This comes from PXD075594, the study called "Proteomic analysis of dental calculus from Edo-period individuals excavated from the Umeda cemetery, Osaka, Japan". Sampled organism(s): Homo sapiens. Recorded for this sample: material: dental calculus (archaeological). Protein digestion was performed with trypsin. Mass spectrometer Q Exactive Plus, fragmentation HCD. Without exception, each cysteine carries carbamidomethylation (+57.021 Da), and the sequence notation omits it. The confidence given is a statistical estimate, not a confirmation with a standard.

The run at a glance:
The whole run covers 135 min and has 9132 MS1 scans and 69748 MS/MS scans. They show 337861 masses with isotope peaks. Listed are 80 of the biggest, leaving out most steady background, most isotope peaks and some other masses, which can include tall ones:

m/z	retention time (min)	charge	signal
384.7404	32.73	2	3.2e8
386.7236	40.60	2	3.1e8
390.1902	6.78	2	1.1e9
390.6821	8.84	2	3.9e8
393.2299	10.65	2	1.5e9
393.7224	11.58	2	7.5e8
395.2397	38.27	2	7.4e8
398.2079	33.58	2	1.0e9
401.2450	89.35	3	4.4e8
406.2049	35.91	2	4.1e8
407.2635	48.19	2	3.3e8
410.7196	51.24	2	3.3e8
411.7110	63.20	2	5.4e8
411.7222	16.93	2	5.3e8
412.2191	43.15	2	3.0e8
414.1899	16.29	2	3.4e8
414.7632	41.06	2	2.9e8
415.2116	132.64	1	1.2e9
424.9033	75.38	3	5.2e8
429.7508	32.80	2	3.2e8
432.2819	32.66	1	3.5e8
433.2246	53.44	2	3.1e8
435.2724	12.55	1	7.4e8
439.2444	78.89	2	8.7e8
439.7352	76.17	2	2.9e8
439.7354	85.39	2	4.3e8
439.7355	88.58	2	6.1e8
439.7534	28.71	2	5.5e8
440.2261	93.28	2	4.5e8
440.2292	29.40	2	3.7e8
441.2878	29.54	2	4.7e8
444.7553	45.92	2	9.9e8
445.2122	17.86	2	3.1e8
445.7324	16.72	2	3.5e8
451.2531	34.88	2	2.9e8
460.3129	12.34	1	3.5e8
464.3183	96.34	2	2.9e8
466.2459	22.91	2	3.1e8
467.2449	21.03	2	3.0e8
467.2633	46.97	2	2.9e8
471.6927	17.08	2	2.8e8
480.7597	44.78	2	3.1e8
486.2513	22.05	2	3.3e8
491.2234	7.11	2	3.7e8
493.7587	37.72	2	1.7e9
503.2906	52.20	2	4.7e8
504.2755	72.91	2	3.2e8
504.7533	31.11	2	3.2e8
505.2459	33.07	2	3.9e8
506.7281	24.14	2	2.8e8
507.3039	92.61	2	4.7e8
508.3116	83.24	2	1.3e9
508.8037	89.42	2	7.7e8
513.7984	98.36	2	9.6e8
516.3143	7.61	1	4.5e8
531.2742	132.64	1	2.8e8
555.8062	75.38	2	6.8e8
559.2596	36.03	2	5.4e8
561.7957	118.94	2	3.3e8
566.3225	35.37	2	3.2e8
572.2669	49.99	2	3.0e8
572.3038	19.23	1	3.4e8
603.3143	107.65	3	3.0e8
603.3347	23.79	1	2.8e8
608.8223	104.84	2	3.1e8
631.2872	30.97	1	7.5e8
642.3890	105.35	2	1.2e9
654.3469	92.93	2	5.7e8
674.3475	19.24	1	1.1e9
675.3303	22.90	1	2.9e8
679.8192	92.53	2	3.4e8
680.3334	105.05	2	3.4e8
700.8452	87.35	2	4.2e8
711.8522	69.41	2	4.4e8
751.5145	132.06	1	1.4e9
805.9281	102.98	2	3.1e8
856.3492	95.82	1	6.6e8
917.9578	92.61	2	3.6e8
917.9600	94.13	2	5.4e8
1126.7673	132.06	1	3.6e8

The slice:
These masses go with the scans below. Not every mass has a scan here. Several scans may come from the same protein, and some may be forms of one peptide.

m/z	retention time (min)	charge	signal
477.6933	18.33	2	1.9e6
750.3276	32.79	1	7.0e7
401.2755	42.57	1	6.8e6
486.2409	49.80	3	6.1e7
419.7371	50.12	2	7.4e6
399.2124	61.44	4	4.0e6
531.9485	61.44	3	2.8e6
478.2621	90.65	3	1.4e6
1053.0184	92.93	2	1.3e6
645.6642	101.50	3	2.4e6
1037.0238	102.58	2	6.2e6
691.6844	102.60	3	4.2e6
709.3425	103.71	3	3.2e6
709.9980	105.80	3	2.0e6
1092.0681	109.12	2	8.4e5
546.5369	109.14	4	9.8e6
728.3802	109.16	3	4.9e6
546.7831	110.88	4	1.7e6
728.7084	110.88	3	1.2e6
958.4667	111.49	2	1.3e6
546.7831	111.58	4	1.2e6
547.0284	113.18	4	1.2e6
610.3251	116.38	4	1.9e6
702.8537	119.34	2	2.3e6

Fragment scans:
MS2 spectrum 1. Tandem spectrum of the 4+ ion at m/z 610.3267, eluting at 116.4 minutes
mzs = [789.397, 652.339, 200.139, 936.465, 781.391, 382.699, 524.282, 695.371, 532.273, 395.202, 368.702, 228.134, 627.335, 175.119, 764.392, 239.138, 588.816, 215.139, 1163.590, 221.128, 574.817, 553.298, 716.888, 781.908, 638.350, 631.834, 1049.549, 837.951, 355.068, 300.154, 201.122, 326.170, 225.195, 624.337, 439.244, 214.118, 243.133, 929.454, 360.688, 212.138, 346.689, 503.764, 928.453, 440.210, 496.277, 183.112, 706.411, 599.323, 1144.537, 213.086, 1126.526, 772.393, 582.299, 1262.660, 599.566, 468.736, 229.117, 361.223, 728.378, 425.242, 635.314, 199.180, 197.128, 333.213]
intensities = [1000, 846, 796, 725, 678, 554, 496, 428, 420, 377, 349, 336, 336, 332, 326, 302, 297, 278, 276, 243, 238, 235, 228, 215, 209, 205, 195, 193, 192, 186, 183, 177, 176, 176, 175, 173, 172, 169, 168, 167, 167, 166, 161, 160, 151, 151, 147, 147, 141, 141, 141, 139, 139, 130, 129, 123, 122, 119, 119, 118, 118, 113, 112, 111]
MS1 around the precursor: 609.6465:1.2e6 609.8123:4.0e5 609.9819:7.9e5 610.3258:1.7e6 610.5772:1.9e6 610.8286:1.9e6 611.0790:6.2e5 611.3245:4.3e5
Peak identities: 175.119 -> y1 +R | 361.223 -> y3 +SV | 524.282 -> y4 +Y | 652.339 -> y5 +Q | 789.397 -> y6 +H | 395.202 -> y6++ | 936.465 -> y7 +F | 468.736 -> y7++ | 1049.549 -> y8 +I | 1163.590 -> y9 +N | 582.299 -> y9++ | 1262.660 -> y10 +V | 631.834 -> y10++ | 716.888 -> y12++ +GI | 837.951 -> y14++ +LE | 728.378 -> y18+++ | 627.335 -> b5 | 764.392 -> b6 +H | 382.699 -> b6++ | 439.244 -> b7++ +L | 503.764 -> b8++ +E | 532.273 -> b9++ +G | 588.816 -> b10++ +I | 638.350 -> b11++ +V | 695.371 -> b12++ +N | 635.314 -> y5-NH3 | 239.138 -> b2-NH3 | 200.139 -> NI-CO internal | 214.118 -> VN internal | 215.139 -> LE-CO internal | 228.134 -> NI internal | 243.133 -> LE internal | 300.154 -> LEG internal
Hits:
1) [Delta:H(2)C(2)]-TKLEEHLEGIVNIFHQYSVR | 0.70
From: Protein S100-A12 (S100A12, P80511), if the peptide is right

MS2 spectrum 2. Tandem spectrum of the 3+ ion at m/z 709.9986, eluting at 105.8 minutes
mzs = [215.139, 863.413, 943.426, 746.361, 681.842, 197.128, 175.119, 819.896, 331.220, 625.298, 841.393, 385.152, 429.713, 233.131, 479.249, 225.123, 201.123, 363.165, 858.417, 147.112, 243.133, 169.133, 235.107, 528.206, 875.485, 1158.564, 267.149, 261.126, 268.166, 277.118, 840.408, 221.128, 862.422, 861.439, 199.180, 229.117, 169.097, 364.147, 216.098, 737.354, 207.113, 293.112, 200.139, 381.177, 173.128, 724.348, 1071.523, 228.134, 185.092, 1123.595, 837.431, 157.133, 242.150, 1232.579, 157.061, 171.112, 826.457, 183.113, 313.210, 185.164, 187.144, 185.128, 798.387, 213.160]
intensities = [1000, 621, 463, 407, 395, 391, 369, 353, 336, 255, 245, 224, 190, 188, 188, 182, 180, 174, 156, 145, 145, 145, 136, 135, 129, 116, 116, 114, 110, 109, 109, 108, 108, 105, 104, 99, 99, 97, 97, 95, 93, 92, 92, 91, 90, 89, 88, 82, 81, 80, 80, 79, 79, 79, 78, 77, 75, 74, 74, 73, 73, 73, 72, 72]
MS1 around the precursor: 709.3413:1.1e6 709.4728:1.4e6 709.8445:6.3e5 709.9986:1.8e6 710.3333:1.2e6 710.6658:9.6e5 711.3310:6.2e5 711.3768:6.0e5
Peak identities: 175.119 -> y1 +R | 331.220 -> y2 +R | 858.417 -> y6 | 429.713 -> y6++ | 479.249 -> y7++ +V | 625.298 -> y9++ +YE | 681.842 -> y10++ +I | 746.361 -> y11++ +E | 819.896 -> y12++ +F | 863.413 -> y13++ +S | 943.426 -> y14++ +C | 243.133 -> b2 +Q[Deamidated]L | 313.210 -> y2-H2O | 840.408 -> y6-H2O | 841.393 -> y6-NH3 | 737.354 -> y11-H2O++ | 225.123 -> b2-H2O | 385.152 -> b3-H2O | 215.139 -> a2 | 169.133 -> VP-CO internal | 197.128 -> VP internal | 201.123 -> EV-CO internal | 207.113 -> SF-CO internal | 229.117 -> EV internal | 235.107 -> SF internal | 277.118 -> FE internal | 293.112 -> YE internal | 364.147 -> SFE internal | 528.206 -> PWEN[Deamidated] internal
Hits:
1) Q[Deamidated]LCSFEIYEVPWEN[Deamidated]RR | 0.99
From: Cystatin-SN (CST1, P01037)

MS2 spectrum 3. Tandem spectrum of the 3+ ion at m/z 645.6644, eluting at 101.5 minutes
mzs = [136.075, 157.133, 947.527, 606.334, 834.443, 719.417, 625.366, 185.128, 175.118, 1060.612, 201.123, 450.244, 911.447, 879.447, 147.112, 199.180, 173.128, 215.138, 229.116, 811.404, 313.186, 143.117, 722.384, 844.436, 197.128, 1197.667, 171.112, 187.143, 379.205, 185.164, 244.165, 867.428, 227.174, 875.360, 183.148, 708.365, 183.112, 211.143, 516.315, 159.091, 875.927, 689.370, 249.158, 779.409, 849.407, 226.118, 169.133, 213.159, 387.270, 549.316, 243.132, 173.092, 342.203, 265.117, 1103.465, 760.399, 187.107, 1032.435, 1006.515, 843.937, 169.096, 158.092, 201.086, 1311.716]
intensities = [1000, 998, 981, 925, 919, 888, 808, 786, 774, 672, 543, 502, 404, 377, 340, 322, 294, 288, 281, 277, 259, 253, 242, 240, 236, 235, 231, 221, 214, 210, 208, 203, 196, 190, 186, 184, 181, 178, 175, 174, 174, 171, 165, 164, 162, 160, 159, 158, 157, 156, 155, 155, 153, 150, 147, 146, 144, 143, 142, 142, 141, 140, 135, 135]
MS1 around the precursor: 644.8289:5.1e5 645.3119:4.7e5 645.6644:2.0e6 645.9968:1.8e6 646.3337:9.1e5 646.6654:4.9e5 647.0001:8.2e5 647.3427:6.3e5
Peak identities: 175.118 -> y1 +R | 379.205 -> y3 +GF | 450.244 -> y4 +A | 549.316 -> y5 +V | 606.334 -> y6 +G | 719.417 -> y7 +I | 834.443 -> y8 +D | 947.527 -> y9 +I | 1060.612 -> y10 +L | 1197.667 -> y11 +H | 1311.716 -> y12 +N | 811.404 -> y14++ +YM[Oxidation] | 875.927 -> y15++ +E | 911.447 -> y16++ +A | 185.128 -> b2 +IA | 875.360 -> b7 | 158.092 -> y1-NH3 | 779.409 -> y14-CH4SO++ | 879.447 -> y16-CH4SO++ | 157.133 -> a2 | 143.117 -> IG-CO internal | 171.112 -> IG internal | 173.092 -> AE-CO internal | 199.180 -> LI-CO internal | 201.086 -> AE internal | 201.123 -> ID-CO internal | 227.174 -> LI internal | 229.116 -> ID internal | 342.203 -> LID internal | 136.075 -> immonium Y
Hits:
1) IAEYM[Oxidation]NHLIDIGVAGFR | 0.99
From: Alpha-amylase 1A (AMY1A, P0DUB6) (or a close relative)

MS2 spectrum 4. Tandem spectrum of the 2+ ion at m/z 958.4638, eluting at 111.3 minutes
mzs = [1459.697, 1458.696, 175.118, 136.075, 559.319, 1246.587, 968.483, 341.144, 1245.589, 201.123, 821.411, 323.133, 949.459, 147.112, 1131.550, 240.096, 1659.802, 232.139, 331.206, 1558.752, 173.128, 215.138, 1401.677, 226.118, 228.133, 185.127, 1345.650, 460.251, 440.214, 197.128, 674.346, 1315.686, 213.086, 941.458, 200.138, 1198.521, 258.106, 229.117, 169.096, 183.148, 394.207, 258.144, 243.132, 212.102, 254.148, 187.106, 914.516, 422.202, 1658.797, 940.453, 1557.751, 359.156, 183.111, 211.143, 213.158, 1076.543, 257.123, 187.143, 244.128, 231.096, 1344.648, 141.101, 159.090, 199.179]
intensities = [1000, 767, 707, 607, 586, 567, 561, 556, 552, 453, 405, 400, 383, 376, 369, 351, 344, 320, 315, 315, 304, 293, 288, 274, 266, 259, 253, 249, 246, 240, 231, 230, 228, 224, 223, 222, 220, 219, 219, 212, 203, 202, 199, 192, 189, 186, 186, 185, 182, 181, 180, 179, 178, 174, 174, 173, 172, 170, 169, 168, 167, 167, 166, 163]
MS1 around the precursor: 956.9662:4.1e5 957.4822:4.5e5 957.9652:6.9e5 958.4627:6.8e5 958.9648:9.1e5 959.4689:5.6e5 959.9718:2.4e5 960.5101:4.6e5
Peak identities: 175.118 -> y1 +R | 232.139 -> y2 +G | 331.206 -> y3 +V | 460.251 -> y4 +E | 559.319 -> y5 +V | 674.346 -> y6 +D | 821.411 -> y7 +F | 968.483 -> y8 +F | 1131.550 -> y9 +Y | 1245.589 -> y10 +N | 1344.648 -> y11 +V | 1401.677 -> y12 +G | 1458.696 -> y13 +G | 1557.751 -> y14 +V | 1658.797 -> y15 +T | 258.106 -> b2 +Q[Deamidated]Q | 359.156 -> b3 +T | 240.096 -> b2-H2O | 341.144 -> b3-H2O | 440.214 -> b4-H2O | 949.459 -> precursor-H2O++ | 173.128 -> TV-CO internal | 183.111 -> TV-H2O internal | 201.123 -> TV internal | 229.117 -> VE internal | 258.144 -> TVG internal | 136.075 -> immonium Y | 1246.587 -> y10 13C | 1345.650 -> y11 13C | 1459.697 -> y13 13C | 1558.752 -> y14 13C | 1659.802 -> y15 13C
Hits:
1) Q[Deamidated]QTVGGVNYFFDVEVGR | 0.90
2) QQ[Deamidated]TVGGVNYFFDVEVGR | 0.05
Same sequence; the site is what is uncertain.
From: Cystatin-SN (CST1, P01037)

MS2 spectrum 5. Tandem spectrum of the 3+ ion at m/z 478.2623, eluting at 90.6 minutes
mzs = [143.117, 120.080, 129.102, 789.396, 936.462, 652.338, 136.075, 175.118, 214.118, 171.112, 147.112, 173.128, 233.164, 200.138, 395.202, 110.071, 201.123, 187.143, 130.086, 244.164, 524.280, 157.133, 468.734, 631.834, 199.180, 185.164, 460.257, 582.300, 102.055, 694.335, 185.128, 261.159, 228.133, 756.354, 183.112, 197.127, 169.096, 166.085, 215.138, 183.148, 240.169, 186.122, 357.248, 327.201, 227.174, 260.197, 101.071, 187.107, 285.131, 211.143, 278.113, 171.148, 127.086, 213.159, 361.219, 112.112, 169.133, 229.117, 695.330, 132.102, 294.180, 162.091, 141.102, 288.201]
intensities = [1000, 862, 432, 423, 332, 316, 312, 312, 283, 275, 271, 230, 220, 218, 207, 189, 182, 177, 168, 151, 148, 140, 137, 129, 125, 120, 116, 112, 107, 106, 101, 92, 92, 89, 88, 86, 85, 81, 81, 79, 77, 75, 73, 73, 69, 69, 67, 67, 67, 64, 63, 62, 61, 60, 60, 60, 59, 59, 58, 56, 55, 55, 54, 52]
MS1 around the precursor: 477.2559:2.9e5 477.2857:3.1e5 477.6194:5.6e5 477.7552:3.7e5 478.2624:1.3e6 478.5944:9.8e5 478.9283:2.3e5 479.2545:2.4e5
Peak identities: 175.118 -> y1 +R | 361.219 -> y3 +SV | 524.280 -> y4 +Y | 652.338 -> y5 +Q | 789.396 -> y6 +H | 395.202 -> y6++ | 936.462 -> y7 +F | 468.734 -> y7++ | 582.300 -> y9++ +NI | 631.834 -> y10++ +V | 171.112 -> b2 +GI | 143.117 -> a2 | 169.096 -> SV-H2O internal | 185.164 -> IV-CO internal | 186.122 -> VN-CO internal | 187.107 -> SV internal | 200.138 -> NI-CO internal | 213.159 -> IV internal | 214.118 -> VN internal | 228.133 -> NI internal | 233.164 -> IF-CO internal | 261.159 -> IF internal | 285.131 -> FH internal | 327.201 -> IVN internal | 101.071 -> immonium Q | 110.071 -> immonium H | 120.080 -> immonium F | 136.075 -> immonium Y
Hits:
1) GIVNIFHQYSVR | 0.99
From: Protein S100-A12 (S100A12, P80511)

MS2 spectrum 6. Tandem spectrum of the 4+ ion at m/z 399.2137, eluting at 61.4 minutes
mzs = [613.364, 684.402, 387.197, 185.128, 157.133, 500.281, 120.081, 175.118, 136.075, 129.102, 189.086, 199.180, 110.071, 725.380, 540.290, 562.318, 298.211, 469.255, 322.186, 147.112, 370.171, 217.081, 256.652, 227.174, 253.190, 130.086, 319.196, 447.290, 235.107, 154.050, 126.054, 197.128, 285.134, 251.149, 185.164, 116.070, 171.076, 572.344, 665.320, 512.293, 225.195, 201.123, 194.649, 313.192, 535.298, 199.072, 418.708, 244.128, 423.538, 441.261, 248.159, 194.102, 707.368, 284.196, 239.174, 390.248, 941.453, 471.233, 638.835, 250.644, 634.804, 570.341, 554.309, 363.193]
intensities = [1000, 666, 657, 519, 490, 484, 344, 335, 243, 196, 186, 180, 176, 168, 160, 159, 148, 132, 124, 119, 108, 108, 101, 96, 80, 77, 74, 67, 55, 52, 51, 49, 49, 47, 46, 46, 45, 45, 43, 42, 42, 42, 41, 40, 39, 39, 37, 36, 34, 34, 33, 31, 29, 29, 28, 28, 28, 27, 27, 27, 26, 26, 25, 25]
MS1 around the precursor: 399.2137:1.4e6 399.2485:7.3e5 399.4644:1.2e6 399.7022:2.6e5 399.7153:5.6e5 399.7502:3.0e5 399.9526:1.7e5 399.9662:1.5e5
Peak identities: 147.112 -> y1 +K | 248.159 -> y2 +T | 319.196 -> y3 +A | 447.290 -> y4 +K | 562.318 -> y5 +N[Deamidated] | 725.380 -> y6 +Y | 363.193 -> y6++ | 941.453 -> y8 +SE | 471.233 -> y8++ | 185.128 -> b2 +AL | 322.186 -> b3 +H | 469.255 -> b4 +F | 540.290 -> b5 +A | 129.102 -> y1-H2O | 130.086 -> y1-NH3 | 116.070 -> y2-NH3++ | 707.368 -> y6-H2O | 418.708 -> y7-H2O++ | 665.320 -> b12-NH3++ | 157.133 -> a2 | 441.261 -> a4 | 512.293 -> a5 | 110.071 -> immonium H | 120.081 -> immonium F | 136.075 -> immonium Y
Hits:
1) ALHFAISEYN[Deamidated]KATK | 0.99
From: Cystatin-SN (CST1, P01037)

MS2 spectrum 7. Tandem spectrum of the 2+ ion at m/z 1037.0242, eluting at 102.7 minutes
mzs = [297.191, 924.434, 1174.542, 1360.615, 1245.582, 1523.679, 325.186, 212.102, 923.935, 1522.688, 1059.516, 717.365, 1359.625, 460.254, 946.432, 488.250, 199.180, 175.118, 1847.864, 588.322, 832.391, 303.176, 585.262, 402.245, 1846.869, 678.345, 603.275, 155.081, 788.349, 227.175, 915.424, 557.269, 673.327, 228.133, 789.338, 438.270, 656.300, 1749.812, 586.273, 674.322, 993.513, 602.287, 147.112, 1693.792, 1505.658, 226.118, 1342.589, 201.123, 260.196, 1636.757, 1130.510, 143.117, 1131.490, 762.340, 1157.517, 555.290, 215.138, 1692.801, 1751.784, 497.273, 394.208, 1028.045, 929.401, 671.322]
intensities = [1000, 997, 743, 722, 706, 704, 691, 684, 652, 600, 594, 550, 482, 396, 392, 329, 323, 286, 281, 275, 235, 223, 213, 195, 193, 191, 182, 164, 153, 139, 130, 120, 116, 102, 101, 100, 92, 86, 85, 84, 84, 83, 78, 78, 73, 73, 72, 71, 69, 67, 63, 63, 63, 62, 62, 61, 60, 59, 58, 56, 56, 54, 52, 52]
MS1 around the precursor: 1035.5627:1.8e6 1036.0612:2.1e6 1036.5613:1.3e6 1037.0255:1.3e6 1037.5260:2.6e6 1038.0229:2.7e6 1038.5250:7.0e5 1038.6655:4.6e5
Peak identities: 175.118 -> y1 +R | 303.176 -> y2 +Q | 402.245 -> y3 +V | 588.322 -> y4 +W | 717.365 -> y5 +E | 832.391 -> y6 +D | 946.432 -> y7 +N | 1059.516 -> y8 +L | 1174.542 -> y9 +D | 1245.582 -> y10 +A | 1359.625 -> y11 +N | 1522.688 -> y12 +Y | 1692.801 -> y14 +GI | 1749.812 -> y15 +G | 1846.869 -> y16 +P | 923.935 -> y16++ | 227.175 -> b2 +II | 438.270 -> b5 +PGG | 929.401 -> y7-NH3 | 1157.517 -> y9-NH3 | 1342.589 -> y11-NH3 | 1505.658 -> y12-NH3 | 915.424 -> y16-NH3++ | 199.180 -> a2 | 155.081 -> PG internal | 212.102 -> PGG internal | 228.133 -> LN internal | 325.186 -> IPGG internal | 488.250 -> PGGIY internal | 602.287 -> PGGIYN internal | 924.434 -> y16++ 13C | 1523.679 -> y12 13C | 1693.792 -> y14 13C | 1847.864 -> y16 13C
Hits:
1) IIPGGIYNADLNDEWVQR | 0.99
From: Cystatin-SN (CST1, P01037)

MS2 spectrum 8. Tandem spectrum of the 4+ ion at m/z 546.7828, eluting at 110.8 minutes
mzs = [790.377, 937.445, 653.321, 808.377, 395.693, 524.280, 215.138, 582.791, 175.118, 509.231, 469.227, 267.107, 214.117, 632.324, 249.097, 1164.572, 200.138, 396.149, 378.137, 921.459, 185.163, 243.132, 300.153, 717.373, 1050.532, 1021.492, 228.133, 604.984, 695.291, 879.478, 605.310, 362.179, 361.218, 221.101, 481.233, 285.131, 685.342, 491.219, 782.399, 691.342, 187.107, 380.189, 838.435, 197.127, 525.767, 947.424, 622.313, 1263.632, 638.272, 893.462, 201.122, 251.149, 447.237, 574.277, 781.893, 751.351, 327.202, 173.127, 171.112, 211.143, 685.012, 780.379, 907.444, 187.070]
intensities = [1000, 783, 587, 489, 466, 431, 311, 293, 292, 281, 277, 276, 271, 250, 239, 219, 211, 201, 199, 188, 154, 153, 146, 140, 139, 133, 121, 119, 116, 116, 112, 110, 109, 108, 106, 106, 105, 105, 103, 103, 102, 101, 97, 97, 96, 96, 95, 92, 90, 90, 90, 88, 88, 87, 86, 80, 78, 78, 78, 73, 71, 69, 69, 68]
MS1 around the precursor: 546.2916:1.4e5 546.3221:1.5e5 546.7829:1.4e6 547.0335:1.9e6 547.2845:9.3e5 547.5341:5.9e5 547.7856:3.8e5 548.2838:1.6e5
Compared with scan 5, this peptide measures about 751.34 Da heavier. Shared peaks include that scan's y1, y3 and y4.
Peak identities: 175.118 -> y1 +R | 361.218 -> y3 +SV | 524.280 -> y4 +Y | 653.321 -> y5 +Q[Deamidated] | 790.377 -> y6 +H | 395.693 -> y6++ | 937.445 -> y7 +F | 469.227 -> y7++ | 1050.532 -> y8 +I | 525.767 -> y8++ | 1164.572 -> y9 +N | 582.791 -> y9++ | 1263.632 -> y10 +V | 632.324 -> y10++ | 717.373 -> y12++ +GI | 781.893 -> y13++ +E | 838.435 -> y14++ +L | 604.984 -> y15+++ +H | 243.132 -> b2 +LE | 509.231 -> b4 +EH | 622.313 -> b5 +L | 751.351 -> b6 +E | 808.377 -> b7 +G | 921.459 -> b8 +I | 574.277 -> y9-NH3++ | 491.219 -> b4-H2O | 215.138 -> a2 | 481.233 -> a4 | 780.379 -> a7 | 893.462 -> a8 | 171.112 -> GI internal | 187.070 -> EG internal | 187.107 -> SV internal | 200.138 -> NI-CO internal | 214.117 -> VN internal | 228.133 -> NI internal | 249.097 -> EH-H2O internal | 251.149 -> HL internal | 267.107 -> EH internal | 285.131 -> FH internal | 300.153 -> LEG internal | 327.202 -> IVN internal | 362.179 -> EHL-H2O internal | 378.137 -> EEH-H2O internal | 380.189 -> EHL internal | 396.149 -> EEH internal | 782.399 -> y13++ 13C
Hits:
1) LEEHLEGIVNIFHQ[Deamidated]YSVR | 0.99
From: Protein S100-A12 (S100A12, P80511)

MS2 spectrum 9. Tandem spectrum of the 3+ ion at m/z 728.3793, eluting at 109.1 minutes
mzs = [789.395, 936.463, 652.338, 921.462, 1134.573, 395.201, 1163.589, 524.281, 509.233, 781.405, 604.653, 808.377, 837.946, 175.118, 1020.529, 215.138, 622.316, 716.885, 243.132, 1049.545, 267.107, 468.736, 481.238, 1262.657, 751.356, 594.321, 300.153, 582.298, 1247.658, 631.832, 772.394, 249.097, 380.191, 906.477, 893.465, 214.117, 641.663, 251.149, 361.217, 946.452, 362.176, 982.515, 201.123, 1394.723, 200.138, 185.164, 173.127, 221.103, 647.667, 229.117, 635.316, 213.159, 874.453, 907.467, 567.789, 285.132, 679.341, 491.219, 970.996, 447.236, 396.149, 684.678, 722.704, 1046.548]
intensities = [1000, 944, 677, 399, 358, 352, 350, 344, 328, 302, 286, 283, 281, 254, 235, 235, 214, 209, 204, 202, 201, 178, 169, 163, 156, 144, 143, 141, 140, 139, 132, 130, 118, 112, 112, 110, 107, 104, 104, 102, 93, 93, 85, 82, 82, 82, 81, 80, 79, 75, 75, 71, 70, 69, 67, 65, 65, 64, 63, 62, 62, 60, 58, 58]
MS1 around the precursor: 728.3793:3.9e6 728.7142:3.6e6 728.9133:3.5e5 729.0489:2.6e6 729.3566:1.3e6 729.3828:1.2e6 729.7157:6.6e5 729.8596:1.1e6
Compared with scan 8, the neutral mass is about 0.99 Da lighter. Recurring here: scan 8's b4, b5, b6, b7, b8, y1, y3 and y4. Shifted by that mass, divided by the ion's charge: that scan's y5 to 652.338, y6 to 789.395, y6++ to 395.201, y7 to 936.463, y7++ to 468.736.
Peak identities: 175.118 -> y1 +R | 361.217 -> y3 +SV | 524.281 -> y4 +Y | 652.338 -> y5 +Q | 789.395 -> y6 +H | 395.201 -> y6++ | 936.463 -> y7 +F | 468.736 -> y7++ | 1049.545 -> y8 +I | 1163.589 -> y9 +N | 582.298 -> y9++ | 1262.657 -> y10 +V | 631.832 -> y10++ | 716.885 -> y12++ +GI | 781.405 -> y13++ +E | 837.946 -> y14++ +L | 906.477 -> y15++ +H | 604.653 -> y15+++ | 970.996 -> y16++ +E | 647.667 -> y16+++ | 243.132 -> b2 +LE | 509.233 -> b4 +EH | 622.316 -> b5 +L | 751.356 -> b6 +E | 808.377 -> b7 +G | 921.462 -> b8 +I | 1020.529 -> b9 +V | 1134.573 -> b10 +N | 567.789 -> b10++ | 1247.658 -> b11 +I | 1394.723 -> b12 +F | 635.316 -> y5-NH3 | 772.394 -> y13-H2O++ | 491.219 -> b4-H2O | 215.138 -> a2 | 481.238 -> a4 | 594.321 -> a5 | 893.465 -> a8 | 722.704 -> precursor-NH3+++ | 185.164 -> IV-CO internal | 213.159 -> IV internal | 214.117 -> VN internal | 249.097 -> EH-H2O internal | 251.149 -> HL internal | 267.107 -> EH internal | 285.132 -> FH internal | 300.153 -> LEG internal | 380.191 -> EHL internal | 396.149 -> EEH internal
Hits:
1) LEEHLEGIVNIFHQYSVR | 0.99
From: Protein S100-A12 (S100A12, P80511)

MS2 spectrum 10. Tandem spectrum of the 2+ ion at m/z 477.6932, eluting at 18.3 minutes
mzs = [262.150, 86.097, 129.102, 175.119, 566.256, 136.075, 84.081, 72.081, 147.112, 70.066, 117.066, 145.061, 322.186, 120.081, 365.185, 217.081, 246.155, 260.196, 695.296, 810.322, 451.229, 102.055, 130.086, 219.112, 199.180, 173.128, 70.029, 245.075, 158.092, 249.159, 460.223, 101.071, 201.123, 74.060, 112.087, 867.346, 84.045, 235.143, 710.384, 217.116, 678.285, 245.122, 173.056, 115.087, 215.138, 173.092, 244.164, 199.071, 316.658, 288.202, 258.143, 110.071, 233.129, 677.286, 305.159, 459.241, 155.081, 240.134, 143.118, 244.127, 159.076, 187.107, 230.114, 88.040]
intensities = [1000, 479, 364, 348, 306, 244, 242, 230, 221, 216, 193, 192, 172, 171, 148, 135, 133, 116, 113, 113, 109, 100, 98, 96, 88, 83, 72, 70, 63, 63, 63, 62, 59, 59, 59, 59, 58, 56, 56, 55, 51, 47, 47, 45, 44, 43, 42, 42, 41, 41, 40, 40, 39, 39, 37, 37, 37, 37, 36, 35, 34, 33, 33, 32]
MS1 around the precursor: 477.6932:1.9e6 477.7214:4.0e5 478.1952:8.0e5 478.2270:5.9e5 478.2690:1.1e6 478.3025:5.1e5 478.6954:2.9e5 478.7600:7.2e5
Peak identities: 175.119 -> y1 +R | 322.186 -> y2 +F | 451.229 -> y3 +E | 566.256 -> y4 +D | 695.296 -> y5 +E | 810.322 -> y6 +N[Deamidated] | 867.346 -> y7 +G | 145.061 -> b2 +SG | 158.092 -> y1-NH3 | 305.159 -> y2-NH3 | 677.286 -> y5-H2O | 117.066 -> a2 | 84.045 -> immonium E-H2O | 88.040 -> immonium D | 102.055 -> immonium E | 112.087 -> immonium R-NH3 | 120.081 -> immonium F
Hits:
1) SGN[Deamidated]EDEFR | 0.99
From: Alpha-amylase 1A (AMY1A, P0DUB6) (or a close relative)

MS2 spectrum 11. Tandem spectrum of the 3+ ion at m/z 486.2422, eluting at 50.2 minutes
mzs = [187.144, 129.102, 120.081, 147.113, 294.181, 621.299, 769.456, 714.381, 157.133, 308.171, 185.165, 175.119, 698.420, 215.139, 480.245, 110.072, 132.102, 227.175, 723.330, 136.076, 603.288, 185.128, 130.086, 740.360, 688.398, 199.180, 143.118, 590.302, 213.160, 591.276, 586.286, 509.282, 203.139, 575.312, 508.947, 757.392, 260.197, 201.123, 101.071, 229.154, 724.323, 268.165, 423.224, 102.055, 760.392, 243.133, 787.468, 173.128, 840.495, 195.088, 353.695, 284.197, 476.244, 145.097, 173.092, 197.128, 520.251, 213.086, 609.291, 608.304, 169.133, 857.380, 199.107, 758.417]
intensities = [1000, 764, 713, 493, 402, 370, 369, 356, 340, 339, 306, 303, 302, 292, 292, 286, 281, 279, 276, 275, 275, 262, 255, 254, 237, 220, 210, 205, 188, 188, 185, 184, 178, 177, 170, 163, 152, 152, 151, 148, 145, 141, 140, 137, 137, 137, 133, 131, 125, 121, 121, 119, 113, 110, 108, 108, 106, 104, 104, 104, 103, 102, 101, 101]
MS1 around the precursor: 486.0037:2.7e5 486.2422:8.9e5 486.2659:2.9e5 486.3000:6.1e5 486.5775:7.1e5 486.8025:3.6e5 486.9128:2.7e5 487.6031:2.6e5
Peak identities: no ion series assigned
Hits: unknown

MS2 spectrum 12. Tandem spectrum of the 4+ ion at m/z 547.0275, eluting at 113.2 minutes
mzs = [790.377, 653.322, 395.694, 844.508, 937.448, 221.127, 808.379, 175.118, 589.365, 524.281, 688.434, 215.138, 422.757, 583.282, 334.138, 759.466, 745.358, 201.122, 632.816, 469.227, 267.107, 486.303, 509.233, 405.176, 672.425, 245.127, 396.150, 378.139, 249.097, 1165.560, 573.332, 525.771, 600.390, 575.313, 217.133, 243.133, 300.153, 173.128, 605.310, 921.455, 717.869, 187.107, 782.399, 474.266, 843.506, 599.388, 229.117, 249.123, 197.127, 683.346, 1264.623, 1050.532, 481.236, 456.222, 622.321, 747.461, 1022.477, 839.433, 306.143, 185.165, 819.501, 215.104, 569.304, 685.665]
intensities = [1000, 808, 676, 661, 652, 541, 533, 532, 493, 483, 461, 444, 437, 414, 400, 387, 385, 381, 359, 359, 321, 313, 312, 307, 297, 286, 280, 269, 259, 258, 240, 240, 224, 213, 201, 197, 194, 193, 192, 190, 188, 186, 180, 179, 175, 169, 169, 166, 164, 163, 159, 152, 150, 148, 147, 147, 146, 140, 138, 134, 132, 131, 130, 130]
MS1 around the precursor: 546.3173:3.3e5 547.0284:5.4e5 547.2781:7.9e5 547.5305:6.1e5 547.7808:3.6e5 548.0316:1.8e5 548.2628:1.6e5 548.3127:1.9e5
Against scan 8, this peptide measures about 0.98 Da heavier. Shared peaks include scan 8's y4, y5, y6, y6++, y7, y7++, y8 and y8++. Shifted by that mass, divided by the ion's charge: scan 8's y9 to 1165.560, y9++ to 583.282, y10 to 1264.623, y10++ to 632.816, y12++ to 717.869.
Peak identities: 175.118 -> y1 +R | 524.281 -> y4 +YSV | 653.322 -> y5 +Q[Deamidated] | 790.377 -> y6 +H | 395.694 -> y6++ | 937.448 -> y7 +F | 469.227 -> y7++ | 1050.532 -> y8 +I | 525.771 -> y8++ | 1165.560 -> y9 +N[Deamidated] | 583.282 -> y9++ | 1264.623 -> y10 +V | 632.816 -> y10++ | 717.869 -> y12++ +GI | 605.310 -> y15+++ +HLE | 243.133 -> b2 +LE | 509.233 -> b4 +EH | 622.321 -> b5 +L | 808.379 -> b7 +EG | 921.455 -> b8 +I | 215.138 -> a2 | 481.236 -> a4 | 187.107 -> SV internal | 201.122 -> N[Deamidated]I-CO internal | 215.104 -> VN[Deamidated] internal | 229.117 -> N[Deamidated]I internal | 249.097 -> EH-H2O internal | 267.107 -> EH internal | 300.153 -> LEG internal | 378.139 -> EEH-H2O internal | 396.150 -> EEH internal
Hits:
1) LEEHLEGIVN[Deamidated]IFHQ[Deamidated]YSVR | 0.99
From: Protein S100-A12 (S100A12, P80511)

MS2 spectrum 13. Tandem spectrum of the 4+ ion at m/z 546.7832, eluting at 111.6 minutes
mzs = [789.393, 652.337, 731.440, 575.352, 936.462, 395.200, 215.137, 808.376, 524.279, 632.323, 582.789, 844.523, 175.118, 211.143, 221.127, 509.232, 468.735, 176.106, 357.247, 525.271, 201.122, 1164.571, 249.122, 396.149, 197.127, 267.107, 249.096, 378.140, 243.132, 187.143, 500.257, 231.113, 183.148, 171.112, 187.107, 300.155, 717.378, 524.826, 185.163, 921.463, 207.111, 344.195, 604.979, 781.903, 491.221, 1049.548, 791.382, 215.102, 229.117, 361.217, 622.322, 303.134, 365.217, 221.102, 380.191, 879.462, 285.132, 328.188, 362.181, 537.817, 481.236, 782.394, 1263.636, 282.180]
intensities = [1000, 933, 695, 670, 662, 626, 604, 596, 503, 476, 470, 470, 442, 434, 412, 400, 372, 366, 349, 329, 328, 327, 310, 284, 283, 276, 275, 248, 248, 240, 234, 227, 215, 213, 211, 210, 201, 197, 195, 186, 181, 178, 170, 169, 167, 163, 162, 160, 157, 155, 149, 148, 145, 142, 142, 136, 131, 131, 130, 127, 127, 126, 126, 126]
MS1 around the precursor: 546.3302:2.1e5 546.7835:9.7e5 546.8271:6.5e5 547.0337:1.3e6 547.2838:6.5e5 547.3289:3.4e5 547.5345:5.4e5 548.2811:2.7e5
Same precursor as scan 8. A modification may sit on another residue here, which would move the fragments between the two sites. Shared peaks include that scan's y4, y9, y9++, y10, y10++, y12++, y13++ and y15+++.
Peak identities: 175.118 -> y1 +R | 361.217 -> y3 +SV | 524.279 -> y4 +Y | 652.337 -> y5 +Q | 789.393 -> y6 +H | 395.200 -> y6++ | 936.462 -> y7 +F | 468.735 -> y7++ | 1049.548 -> y8 +I | 525.271 -> y8++ | 1164.571 -> y9 +N[Deamidated] | 582.789 -> y9++ | 1263.636 -> y10 +V | 632.323 -> y10++ | 717.378 -> y12++ +GI | 781.903 -> y13++ +E | 604.979 -> y15+++ +HL | 243.132 -> b2 +LE | 509.232 -> b4 +EH | 808.376 -> b7 +LEG | 921.463 -> b8 +I | 491.221 -> b4-H2O | 215.137 -> a2 | 481.236 -> a4 | 171.112 -> GI internal | 187.107 -> SV internal | 201.122 -> N[Deamidated]I-CO internal | 215.102 -> VN[Deamidated] internal | 229.117 -> N[Deamidated]I internal | 249.096 -> EH-H2O internal | 267.107 -> EH internal | 285.132 -> FH internal | 300.155 -> LEG internal | 362.181 -> EHL-H2O internal | 378.140 -> EEH-H2O internal | 380.191 -> EHL internal | 396.149 -> EEH internal
Hits:
1) LEEHLEGIVN[Deamidated]IFHQYSVR | 0.99
From: Protein S100-A12 (S100A12, P80511)

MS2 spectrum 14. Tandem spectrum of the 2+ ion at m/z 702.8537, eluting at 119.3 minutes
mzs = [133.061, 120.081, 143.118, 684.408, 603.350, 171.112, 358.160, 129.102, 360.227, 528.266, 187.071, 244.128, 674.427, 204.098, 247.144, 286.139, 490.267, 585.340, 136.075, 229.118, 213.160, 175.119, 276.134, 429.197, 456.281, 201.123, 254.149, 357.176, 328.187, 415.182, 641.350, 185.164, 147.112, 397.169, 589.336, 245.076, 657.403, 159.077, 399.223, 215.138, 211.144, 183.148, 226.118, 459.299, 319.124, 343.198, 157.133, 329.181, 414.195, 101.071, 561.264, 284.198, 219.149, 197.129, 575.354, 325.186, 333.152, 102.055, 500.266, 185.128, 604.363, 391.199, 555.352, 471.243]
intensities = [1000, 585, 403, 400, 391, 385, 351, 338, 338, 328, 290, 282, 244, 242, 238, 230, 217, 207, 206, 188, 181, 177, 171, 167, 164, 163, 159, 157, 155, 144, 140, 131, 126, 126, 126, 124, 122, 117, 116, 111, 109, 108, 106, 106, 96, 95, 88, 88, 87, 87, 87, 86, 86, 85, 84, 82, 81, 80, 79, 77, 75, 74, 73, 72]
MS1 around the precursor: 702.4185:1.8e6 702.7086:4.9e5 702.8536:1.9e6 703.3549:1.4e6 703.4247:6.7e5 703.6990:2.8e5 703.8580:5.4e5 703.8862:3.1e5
Peak identities: 133.061 -> y1 +N | 204.098 -> y2 +A | 319.124 -> y3 +D | 171.112 -> b2 +AV | 284.198 -> b3 +I | 399.223 -> b4 +D | 528.266 -> b5 +E | 641.350 -> b6 +I | 187.071 -> y2-NH3 | 414.195 -> y4-H2O | 415.182 -> y4-NH3 | 143.118 -> a2 | 286.139 -> GLD internal | 328.187 -> VID internal | 357.176 -> GLDA internal | 358.160 -> IDE internal | 471.243 -> IDEI internal | 101.071 -> immonium Q | 102.055 -> immonium E | 120.081 -> immonium F
Hits:
1) AVIDEIFQGLDAN | 0.99
From: Protein S100-A12 (S100A12, P80511)

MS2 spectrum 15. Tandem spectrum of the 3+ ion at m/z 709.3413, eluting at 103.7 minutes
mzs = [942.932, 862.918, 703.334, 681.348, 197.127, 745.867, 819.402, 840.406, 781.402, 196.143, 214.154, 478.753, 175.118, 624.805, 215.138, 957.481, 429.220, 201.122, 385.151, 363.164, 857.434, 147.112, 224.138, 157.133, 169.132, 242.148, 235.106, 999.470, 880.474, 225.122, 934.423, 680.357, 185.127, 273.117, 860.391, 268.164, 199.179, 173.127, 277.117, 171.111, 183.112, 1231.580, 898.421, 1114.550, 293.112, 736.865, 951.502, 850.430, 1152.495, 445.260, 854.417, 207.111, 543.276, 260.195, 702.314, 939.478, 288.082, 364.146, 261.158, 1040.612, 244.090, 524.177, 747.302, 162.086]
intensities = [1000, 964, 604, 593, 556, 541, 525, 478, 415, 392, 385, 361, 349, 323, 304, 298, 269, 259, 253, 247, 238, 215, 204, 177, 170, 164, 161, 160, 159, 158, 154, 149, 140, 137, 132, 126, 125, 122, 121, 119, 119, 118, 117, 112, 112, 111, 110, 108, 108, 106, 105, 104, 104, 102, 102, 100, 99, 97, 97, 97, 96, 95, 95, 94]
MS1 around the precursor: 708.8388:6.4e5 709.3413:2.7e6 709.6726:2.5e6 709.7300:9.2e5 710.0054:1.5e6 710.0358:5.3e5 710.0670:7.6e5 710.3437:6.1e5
Peak identities: 175.118 -> y1 +R | 445.260 -> y3 +NR | 857.434 -> y6 +PWE | 429.220 -> y6++ | 478.753 -> y7++ +V | 543.276 -> y8++ +E | 624.805 -> y9++ +Y | 681.348 -> y10++ +I | 745.867 -> y11++ +E | 819.402 -> y12++ +F | 862.918 -> y13++ +S | 942.932 -> y14++ +C | 999.470 -> y15++ +L | 242.148 -> b2 +QL | 840.406 -> y6-NH3 | 939.478 -> y7-NH3 | 1231.580 -> y9-NH3 | 736.865 -> y11-H2O++ | 934.423 -> y14-NH3++ | 224.138 -> b2-H2O | 225.122 -> b2-NH3 | 385.151 -> b3-NH3 | 747.302 -> b6-H2O | 860.391 -> b7-H2O | 1152.495 -> b9-H2O | 214.154 -> a2 | 703.334 -> precursor-H2O+++ | 169.132 -> VP-CO internal | 197.127 -> VP internal | 207.111 -> SF-CO internal | 235.106 -> SF internal | 244.090 -> EN internal | 277.117 -> FE internal | 293.112 -> YE internal | 364.146 -> SFE internal | 524.177 -> CSFE internal
Hits:
1) QLCSFEIYEVPWENRR | 0.99
From: Cystatin-SN (CST1, P01037)

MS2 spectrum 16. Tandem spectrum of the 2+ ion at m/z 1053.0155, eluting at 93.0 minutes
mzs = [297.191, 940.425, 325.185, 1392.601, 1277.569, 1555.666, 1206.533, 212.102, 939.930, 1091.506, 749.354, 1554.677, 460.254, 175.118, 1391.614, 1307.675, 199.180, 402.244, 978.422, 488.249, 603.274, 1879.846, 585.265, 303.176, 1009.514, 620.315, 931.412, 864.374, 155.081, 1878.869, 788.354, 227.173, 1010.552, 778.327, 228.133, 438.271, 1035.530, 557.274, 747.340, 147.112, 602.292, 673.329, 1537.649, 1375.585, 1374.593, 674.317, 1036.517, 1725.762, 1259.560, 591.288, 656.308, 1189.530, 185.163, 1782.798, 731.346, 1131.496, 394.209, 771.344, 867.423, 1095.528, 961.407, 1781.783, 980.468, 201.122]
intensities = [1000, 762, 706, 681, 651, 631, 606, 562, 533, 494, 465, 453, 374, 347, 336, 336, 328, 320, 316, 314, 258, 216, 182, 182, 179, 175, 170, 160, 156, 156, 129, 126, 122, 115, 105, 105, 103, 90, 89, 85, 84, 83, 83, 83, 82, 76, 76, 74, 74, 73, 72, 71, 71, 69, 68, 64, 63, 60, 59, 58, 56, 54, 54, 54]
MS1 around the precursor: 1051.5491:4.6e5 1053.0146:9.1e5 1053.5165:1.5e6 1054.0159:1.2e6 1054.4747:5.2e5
Compared with scan 7, this peptide measures about 31.98 Da heavier. The peaks in common include scan 7's b2, b5, y1, y2 and y3. Moved by the same mass: scan 7's y4 to 620.315, y5 to 749.354, y6 to 864.374, y7 to 978.422, y8 to 1091.506.
Peak identities: 175.118 -> y1 +R | 303.176 -> y2 +Q | 402.244 -> y3 +V | 620.315 -> y4 +W[Dioxidation] | 749.354 -> y5 +E | 864.374 -> y6 +D | 978.422 -> y7 +N | 1091.506 -> y8 +L | 1206.533 -> y9 +D | 1277.569 -> y10 +A | 1391.614 -> y11 +N | 1554.677 -> y12 +Y | 939.930 -> y16++ | 227.173 -> b2 +II | 438.271 -> b5 +PGG | 731.346 -> y5-H2O | 1259.560 -> y10-H2O | 1374.593 -> y11-NH3 | 1537.649 -> y12-NH3 | 931.412 -> y16-NH3++ | 199.180 -> a2 | 155.081 -> PG internal | 212.102 -> PGG internal | 228.133 -> LN internal | 325.185 -> IPGG internal | 488.249 -> PGGIY internal | 602.292 -> PGGIYN internal | 940.425 -> y16++ 13C | 1375.585 -> y11-NH3 13C
Hits:
1) IIPGGIYNADLNDEW[Dioxidation]VQR | 0.90
From: Cystatin-SN (CST1, P01037)

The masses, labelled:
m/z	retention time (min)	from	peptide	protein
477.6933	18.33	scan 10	SGN[Deamidated]EDEFR	AMY1A (or a close relative)
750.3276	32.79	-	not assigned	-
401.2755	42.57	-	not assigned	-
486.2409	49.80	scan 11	not assigned	-
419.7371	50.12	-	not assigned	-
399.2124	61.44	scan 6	ALHFAISEYN[Deamidated]KATK	CST1
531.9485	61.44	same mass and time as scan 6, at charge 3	ALHFAISEYN[Deamidated]KATK	CST1
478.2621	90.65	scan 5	GIVNIFHQYSVR	S100A12
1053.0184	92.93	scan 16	IIPGGIYNADLNDEW[Dioxidation]VQR	CST1
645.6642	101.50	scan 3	IAEYM[Oxidation]NHLIDIGVAGFR	AMY1A (or a close relative)
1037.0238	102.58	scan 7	IIPGGIYNADLNDEWVQR	CST1
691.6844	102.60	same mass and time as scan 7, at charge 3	IIPGGIYNADLNDEWVQR	CST1
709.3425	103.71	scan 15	QLCSFEIYEVPWENRR	CST1
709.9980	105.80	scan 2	Q[Deamidated]LCSFEIYEVPWEN[Deamidated]RR	CST1
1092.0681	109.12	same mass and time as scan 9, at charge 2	LEEHLEGIVNIFHQYSVR	S100A12
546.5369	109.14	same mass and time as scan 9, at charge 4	LEEHLEGIVNIFHQYSVR	S100A12
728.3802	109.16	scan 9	LEEHLEGIVNIFHQYSVR	S100A12
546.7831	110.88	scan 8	LEEHLEGIVNIFHQ[Deamidated]YSVR	S100A12
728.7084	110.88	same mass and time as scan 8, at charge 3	LEEHLEGIVNIFHQ[Deamidated]YSVR	S100A12
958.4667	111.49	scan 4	Q[Deamidated]QTVGGVNYFFDVEVGR (site uncertain)	CST1
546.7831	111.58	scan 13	LEEHLEGIVN[Deamidated]IFHQYSVR	S100A12
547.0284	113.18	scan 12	LEEHLEGIVN[Deamidated]IFHQ[Deamidated]YSVR	S100A12
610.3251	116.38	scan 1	[Delta:H(2)C(2)]-TKLEEHLEGIVNIFHQYSVR (uncertain)	S100A12, if the peptide is right
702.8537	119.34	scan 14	AVIDEIFQGLDAN	S100A12

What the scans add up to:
- Scans 2, 4, 6, 7, 15 and 16: 4 peptides of Cystatin-SN (CST1, P01037). These scans cover residues 29-60, 75-91 and 116-131 of its 141 residues.
- Scans 3 and 10: 2 peptides of Alpha-amylase 1A (AMY1A, P0DUB6). These scans cover residues 88-95 and 194-210 of its 511 residues. Each could also come from a close relative.
- Scans 5, 8, 9, 12, 13 and 14: 3 peptides of Protein S100-A12 (S100A12, P80511). These scans cover residues 4-21 and 52-64 of its 92 residues. Scan 1 may belong here too.